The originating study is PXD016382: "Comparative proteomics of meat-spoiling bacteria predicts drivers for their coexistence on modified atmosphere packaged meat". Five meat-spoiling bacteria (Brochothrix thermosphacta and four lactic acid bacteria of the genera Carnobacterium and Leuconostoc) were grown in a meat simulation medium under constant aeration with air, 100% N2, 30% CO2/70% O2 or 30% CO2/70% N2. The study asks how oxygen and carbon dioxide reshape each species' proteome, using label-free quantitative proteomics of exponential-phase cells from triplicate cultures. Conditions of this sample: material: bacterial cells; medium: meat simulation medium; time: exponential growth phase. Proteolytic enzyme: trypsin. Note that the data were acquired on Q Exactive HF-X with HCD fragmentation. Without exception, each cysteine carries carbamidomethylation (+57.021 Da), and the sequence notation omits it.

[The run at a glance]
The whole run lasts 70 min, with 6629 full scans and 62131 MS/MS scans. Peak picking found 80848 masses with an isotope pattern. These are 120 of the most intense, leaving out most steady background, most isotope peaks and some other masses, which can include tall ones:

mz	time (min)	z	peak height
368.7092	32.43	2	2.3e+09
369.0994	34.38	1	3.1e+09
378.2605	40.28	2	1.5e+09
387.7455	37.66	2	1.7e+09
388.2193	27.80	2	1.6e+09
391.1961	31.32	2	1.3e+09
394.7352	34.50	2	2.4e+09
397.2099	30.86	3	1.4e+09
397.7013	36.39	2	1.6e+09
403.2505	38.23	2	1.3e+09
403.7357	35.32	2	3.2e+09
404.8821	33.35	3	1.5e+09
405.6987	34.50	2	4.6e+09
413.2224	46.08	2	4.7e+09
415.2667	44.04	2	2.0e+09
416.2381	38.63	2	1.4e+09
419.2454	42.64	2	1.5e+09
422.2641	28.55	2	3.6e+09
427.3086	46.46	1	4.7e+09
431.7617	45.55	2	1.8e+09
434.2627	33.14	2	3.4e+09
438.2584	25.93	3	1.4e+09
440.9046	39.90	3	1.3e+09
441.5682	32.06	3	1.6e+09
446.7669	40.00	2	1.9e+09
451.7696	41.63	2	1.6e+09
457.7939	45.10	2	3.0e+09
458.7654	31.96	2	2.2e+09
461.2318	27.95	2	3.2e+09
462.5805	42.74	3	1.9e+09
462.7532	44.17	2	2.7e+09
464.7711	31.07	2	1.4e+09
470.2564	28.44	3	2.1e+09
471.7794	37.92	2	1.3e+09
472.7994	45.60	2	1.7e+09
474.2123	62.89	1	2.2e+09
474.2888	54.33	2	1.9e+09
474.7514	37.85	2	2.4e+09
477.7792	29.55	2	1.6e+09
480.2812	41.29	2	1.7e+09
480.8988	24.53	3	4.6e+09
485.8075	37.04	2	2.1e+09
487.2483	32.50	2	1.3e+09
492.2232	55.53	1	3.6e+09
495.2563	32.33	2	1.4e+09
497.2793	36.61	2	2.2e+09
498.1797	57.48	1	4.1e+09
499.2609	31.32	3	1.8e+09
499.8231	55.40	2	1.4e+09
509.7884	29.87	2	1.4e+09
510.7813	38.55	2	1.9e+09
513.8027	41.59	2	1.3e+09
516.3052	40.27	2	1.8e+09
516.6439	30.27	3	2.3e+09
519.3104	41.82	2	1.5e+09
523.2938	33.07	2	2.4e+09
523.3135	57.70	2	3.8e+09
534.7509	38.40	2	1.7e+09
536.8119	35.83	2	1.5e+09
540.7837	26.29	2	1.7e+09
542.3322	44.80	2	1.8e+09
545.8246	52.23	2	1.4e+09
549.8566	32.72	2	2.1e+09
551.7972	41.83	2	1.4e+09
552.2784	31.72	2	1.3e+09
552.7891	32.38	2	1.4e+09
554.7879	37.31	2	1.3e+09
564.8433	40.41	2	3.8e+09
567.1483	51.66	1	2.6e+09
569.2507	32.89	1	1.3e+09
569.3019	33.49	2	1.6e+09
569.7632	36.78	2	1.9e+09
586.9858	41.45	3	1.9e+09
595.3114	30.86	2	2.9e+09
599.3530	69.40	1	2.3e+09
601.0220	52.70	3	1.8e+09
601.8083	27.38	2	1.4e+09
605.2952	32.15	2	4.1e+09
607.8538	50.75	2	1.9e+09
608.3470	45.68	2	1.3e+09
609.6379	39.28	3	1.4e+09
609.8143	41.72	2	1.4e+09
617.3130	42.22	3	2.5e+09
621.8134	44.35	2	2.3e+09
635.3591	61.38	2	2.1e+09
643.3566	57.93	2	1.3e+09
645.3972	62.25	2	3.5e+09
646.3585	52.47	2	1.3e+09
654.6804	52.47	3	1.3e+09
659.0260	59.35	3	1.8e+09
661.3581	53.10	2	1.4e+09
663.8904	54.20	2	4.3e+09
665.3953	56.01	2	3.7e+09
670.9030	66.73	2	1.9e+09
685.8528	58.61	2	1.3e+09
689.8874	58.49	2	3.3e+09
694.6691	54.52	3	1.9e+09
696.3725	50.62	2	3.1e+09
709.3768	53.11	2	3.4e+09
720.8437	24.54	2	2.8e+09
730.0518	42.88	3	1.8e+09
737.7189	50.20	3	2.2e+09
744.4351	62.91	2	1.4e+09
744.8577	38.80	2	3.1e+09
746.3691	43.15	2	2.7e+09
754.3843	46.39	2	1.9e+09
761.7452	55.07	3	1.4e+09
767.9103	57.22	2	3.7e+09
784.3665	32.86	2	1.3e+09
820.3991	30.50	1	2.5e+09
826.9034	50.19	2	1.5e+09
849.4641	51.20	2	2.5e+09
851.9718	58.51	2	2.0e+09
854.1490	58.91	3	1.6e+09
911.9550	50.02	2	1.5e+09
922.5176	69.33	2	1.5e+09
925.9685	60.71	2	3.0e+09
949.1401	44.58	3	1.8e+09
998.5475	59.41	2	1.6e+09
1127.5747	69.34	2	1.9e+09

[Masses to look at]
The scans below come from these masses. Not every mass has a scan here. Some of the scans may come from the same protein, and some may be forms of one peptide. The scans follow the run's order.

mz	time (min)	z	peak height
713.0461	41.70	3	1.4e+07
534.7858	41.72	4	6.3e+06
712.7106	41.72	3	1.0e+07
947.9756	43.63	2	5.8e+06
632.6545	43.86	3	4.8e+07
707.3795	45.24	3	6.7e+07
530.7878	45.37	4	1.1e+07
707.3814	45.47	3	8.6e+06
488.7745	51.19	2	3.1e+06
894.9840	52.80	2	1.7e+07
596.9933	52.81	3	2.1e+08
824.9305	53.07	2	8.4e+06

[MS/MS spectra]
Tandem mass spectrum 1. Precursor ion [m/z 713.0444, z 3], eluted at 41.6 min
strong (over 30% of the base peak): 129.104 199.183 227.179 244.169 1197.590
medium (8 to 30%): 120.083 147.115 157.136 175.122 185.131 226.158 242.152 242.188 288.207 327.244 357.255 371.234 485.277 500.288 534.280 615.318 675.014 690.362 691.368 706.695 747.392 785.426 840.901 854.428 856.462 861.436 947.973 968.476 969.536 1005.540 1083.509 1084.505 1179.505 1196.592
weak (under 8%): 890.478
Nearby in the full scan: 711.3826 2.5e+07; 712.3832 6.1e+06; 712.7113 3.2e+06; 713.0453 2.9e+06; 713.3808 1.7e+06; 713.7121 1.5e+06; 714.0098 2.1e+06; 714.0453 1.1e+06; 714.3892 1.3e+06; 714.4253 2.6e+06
Match: LKEINKM[Oxidation]EEDGTFEVLPK at M+1
Confidence: fairly confident
Close rivals: none in contention
Labelled peaks: 147.115: y1; 244.169: y2; 357.255: y3; 1005.540: y9; 947.973: y16 2+; 675.014: y17 3+; 242.188: b2; 371.234: b3; 840.901: b14 2+; 129.104: y1-H2O; 226.158: y2-H2O; 485.277: internal KEIN; 120.083: imm. F

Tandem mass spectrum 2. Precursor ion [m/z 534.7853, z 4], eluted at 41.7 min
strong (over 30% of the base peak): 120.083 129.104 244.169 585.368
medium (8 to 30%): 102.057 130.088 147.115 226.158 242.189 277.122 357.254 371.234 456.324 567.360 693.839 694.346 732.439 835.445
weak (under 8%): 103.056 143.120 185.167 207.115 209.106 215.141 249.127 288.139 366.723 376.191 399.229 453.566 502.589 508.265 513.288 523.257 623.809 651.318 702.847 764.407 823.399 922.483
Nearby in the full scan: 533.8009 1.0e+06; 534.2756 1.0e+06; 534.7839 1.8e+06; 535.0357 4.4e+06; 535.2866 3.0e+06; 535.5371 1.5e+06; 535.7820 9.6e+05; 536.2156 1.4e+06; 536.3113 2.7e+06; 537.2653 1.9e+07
Match: LKEINKM[Oxidation]EEDGTFEVLPK
Confidence: confident
Close rivals: none in contention
Labelled peaks: 147.115: y1; 244.169: y2; 357.254: y3; 456.324: y4; 585.368: y5; 732.439: y6; 366.723: y6 2+; 242.189: b2; 371.234: b3; 623.809: b10 2+; 702.847: b12 2+; 129.104: y1-H2O; 130.088: y1-NH3; 226.158: y2-H2O; 567.360: y5-H2O; 693.839: b12-H2O 2+; 249.127: internal TF; 277.122: internal FE; 376.191: internal FEV; 102.057: imm. E; 120.083: imm. F; 694.346: b12-H2O 2+ iso1

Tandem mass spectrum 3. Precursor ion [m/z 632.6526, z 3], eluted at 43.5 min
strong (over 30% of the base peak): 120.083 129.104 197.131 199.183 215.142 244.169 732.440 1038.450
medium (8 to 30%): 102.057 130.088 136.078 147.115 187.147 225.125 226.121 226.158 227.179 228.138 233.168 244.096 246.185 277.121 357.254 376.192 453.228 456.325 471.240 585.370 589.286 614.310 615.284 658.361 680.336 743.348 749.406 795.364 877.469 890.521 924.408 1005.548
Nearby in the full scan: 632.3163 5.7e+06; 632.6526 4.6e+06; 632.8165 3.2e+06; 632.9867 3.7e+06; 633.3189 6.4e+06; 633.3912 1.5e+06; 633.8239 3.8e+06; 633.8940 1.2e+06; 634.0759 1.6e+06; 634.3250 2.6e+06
Match: EINKM[Oxidation]EEDGTFEVLPK at M+1
Confidence: fairly confident
Close rivals: none in contention
Labelled peaks: 147.115: y1; 244.169: y2; 357.254: y3; 456.325: y4; 585.370: y5; 732.440: y6; 1005.548: y9; 129.104: y1-H2O; 130.088: y1-NH3; 226.158: y2-H2O; 225.125: b2-H2O; 614.310: b5-H2O; 615.284: b5-NH3; 743.348: b6-H2O; 102.057: a1; 215.142: a2; 228.138: internal IN; 277.121: internal FE; 376.192: internal FEV; 120.083: imm. F

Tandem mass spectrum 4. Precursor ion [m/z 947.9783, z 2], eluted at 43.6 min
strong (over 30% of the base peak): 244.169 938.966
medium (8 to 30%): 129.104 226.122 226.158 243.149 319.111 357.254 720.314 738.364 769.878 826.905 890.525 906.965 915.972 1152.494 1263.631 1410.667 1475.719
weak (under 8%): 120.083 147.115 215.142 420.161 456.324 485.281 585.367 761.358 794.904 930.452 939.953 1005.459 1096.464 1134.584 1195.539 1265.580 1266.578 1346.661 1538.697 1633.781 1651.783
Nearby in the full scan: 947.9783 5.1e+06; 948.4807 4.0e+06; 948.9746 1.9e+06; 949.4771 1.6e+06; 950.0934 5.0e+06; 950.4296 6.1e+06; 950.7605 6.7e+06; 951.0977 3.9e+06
Relative to scan 2, this peptide measures about 241.17 Da lighter. Shared peaks include scan 2's y1, y2, y3, y4 and y5.
Match: EINKM[Oxidation]EEDGTFEVLPK
Confidence: fairly confident
Close rivals: none in contention
Labelled peaks: 147.115: y1; 244.169: y2; 357.254: y3; 456.324: y4; 585.367: y5; 1134.584: y10; 1263.631: y11; 1410.667: y12; 769.878: y13 2+; 826.905: y14 2+; 485.281: b4; 761.358: b6; 720.314: b12 2+; 1538.697: b13; 1651.783: b14; 129.104: y1-H2O; 226.158: y2-H2O; 1346.661: y12-CH4SO; 794.904: y14-CH4SO 2+; 1633.781: b14-H2O; 215.142: a2; 915.972: precursor-CH4SO 2+; 938.966: precursor-H2O 2+; 243.149: internal NK; 120.083: imm. F
Apparently also in the isolation window: NGM[Oxidation]TPIICCGETLEQR (2+), giving 319.111: b3; 420.161: b4; 1152.494: y9; 1265.580: y10; 1475.719: y12

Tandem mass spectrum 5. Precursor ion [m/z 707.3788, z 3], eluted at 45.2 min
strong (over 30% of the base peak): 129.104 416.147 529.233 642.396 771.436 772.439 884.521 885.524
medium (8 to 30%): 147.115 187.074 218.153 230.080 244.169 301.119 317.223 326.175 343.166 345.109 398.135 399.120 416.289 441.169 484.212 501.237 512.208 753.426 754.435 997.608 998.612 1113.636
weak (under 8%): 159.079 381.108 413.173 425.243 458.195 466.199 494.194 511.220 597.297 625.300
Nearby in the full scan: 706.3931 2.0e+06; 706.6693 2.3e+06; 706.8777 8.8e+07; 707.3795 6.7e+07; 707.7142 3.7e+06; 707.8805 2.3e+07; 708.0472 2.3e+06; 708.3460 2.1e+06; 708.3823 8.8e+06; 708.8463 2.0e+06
Match: LKEINKMEEDGTFEVLPK
Confidence: tentative
Close rivals: none in contention
Labelled peaks: 147.115: y1; 244.169: y2

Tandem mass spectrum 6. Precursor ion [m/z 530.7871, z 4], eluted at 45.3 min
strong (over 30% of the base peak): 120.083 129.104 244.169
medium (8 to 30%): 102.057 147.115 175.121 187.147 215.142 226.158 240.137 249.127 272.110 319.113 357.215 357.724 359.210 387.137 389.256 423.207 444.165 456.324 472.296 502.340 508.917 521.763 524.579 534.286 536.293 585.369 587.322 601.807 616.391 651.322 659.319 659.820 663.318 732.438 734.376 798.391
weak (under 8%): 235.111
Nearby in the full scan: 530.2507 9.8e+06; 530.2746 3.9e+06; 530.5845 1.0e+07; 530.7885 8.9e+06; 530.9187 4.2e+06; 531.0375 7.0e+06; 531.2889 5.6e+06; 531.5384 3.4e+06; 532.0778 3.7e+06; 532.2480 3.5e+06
Compared with scan 2, this peptide measures about 15.99 Da lighter. The peaks in common include scan 2's y1, y2, y4, y5 and y6.
Match: LKEINKMEEDGTFEVLPK
Confidence: fairly confident
Close rivals: none in contention
Labelled peaks: 147.115: y1; 244.169: y2; 456.324: y4; 585.369: y5; 732.438: y6; 129.104: y1-H2O; 226.158: y2-H2O; 102.057: imm. E; 120.083: imm. F

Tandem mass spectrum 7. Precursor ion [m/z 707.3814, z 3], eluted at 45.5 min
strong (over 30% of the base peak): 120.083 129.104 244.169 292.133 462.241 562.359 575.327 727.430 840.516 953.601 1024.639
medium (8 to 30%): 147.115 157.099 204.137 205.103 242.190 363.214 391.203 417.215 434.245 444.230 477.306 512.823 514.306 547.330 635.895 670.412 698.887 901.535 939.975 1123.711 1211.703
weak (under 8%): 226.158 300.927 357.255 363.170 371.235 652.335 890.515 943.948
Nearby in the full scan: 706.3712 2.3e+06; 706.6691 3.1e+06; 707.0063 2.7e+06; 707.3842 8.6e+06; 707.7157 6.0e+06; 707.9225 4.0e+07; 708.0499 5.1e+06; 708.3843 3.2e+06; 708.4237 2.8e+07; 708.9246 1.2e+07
Relative to scan 2, this peptide measures about 15.99 Da lighter. Shared peaks include scan 2's b2, b3, y1, y2 and y3.
Match: LKEINKMEEDGTFEVLPK
Confidence: fairly confident
Close rivals: none in contention
Labelled peaks: 147.115: y1; 244.169: y2; 357.255: y3; 890.515: y8; 939.975: y16 2+; 242.190: b2; 371.235: b3; 129.104: y1-H2O; 226.158: y2-H2O; 120.083: imm. F

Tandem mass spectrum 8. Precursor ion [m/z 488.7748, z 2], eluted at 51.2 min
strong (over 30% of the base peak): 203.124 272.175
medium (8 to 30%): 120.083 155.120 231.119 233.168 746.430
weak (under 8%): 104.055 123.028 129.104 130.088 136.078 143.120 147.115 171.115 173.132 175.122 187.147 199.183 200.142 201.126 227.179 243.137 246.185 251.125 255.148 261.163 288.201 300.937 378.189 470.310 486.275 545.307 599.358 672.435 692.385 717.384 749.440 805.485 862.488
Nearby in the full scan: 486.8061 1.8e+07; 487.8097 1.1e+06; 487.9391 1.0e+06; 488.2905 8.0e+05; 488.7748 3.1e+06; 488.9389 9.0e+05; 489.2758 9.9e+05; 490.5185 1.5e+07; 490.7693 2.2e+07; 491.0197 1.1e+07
Match: VMFIVDPR
Confidence: confident
Close rivals: none in contention
Labelled peaks: 175.122: y1; 272.175: y2; 486.275: y4; 599.358: y5; 746.430: y6; 231.119: b2; 378.189: b3; 255.148: y2-NH3; 203.124: a2; 233.168: internal FI-CO; 261.163: internal FI; 104.055: imm. M; 120.083: imm. F

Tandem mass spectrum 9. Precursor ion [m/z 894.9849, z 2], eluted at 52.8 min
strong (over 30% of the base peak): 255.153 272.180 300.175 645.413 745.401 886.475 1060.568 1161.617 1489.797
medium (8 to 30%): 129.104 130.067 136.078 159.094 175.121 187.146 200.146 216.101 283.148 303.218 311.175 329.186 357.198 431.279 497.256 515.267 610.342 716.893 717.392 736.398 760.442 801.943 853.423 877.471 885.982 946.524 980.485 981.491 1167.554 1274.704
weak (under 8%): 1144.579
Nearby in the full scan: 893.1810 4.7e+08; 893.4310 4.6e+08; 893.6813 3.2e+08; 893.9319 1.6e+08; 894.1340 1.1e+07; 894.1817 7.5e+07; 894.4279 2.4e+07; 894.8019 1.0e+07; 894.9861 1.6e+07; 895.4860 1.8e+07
Match: WLGGTLTNWDTIQKR
Confidence: confident
Close rivals: none in contention
Labelled peaks: 175.121: y1; 303.218: y2; 431.279: y3; 645.413: y5; 760.442: y6; 946.524: y7; 1060.568: y8; 1161.617: y9; 1274.704: y10; 716.893: y12 2+; 1489.797: y13; 745.401: y13 2+; 801.943: y14 2+; 300.175: b2; 357.198: b3; 515.267: b5; 736.398: y13-H2O 2+; 497.256: b5-H2O; 610.342: b6-H2O; 272.180: a2; 885.982: precursor-H2O 2+; 886.475: precursor-NH3 2+; 216.101: internal TN; 311.175: internal LTN-H2O; 329.186: internal LTN; 159.094: imm. W; 717.392: y12 2+ iso1

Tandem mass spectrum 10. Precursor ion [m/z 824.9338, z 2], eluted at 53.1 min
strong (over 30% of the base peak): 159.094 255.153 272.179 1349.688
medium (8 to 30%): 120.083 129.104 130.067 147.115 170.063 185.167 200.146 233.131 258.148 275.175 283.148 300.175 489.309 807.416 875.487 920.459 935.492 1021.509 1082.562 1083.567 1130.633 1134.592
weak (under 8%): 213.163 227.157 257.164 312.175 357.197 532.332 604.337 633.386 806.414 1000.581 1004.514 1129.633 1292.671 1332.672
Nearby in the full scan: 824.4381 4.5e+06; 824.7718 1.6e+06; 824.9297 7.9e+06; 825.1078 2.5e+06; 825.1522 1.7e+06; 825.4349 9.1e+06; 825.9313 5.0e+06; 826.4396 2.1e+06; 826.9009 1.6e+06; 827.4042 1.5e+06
Against scan 9, the neutral mass is about 140.10 Da lighter. Recurring here: that scan's b2 and b3. Moved by the same mass: scan 9's y7 to 806.414 (y6 here), y8 to 920.459 (y7 here), y9 to 1021.509 (y8 here), y10 to 1134.592 (y9 here), y13 to 1349.688 (y12 here).
Match: WLGGTLTNW[Oxidation]DTIQK
Confidence: fairly confident
Close rivals: none in contention
Labelled peaks: 147.115: y1; 275.175: y2; 489.309: y4; 604.337: y5; 806.414: y6; 920.459: y7; 1021.509: y8; 1134.592: y9; 1292.671: y11; 1349.688: y12; 300.175: b2; 357.197: b3; 129.104: y1-H2O; 257.164: y2-H2O; 258.148: y2-NH3; 1332.672: y12-NH3; 272.179: a2; 159.094: imm. W

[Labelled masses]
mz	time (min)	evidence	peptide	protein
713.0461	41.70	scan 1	LKEINKM[Oxidation]EEDGTFEVLPK at M+1	rpsB
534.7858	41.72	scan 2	LKEINKM[Oxidation]EEDGTFEVLPK	rpsB
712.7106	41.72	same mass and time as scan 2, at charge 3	LKEINKM[Oxidation]EEDGTFEVLPK	rpsB
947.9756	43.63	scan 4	EINKM[Oxidation]EEDGTFEVLPK	rpsB
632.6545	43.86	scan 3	EINKM[Oxidation]EEDGTFEVLPK at M+1	rpsB
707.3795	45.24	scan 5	LKEINKMEEDGTFEVLPK (uncertain)	rpsB, if the peptide is right
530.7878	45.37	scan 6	LKEINKMEEDGTFEVLPK	rpsB
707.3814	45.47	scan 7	LKEINKMEEDGTFEVLPK	rpsB
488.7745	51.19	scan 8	VMFIVDPR	rpsB
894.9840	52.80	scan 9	WLGGTLTNWDTIQKR	rpsB
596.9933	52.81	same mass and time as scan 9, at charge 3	WLGGTLTNWDTIQKR	rpsB
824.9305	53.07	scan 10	WLGGTLTNW[Oxidation]DTIQK	rpsB

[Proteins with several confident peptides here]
- Scans 1, 2, 3, 4, 6, 7, 8, 9 and 10: 5 peptides of Small ribosomal subunit protein uS2 (rpsB, A0AAW9K438). These scans cover residues 96-110, 114-131 and 160-167 of its 264 residues. Scan 5 may belong here too.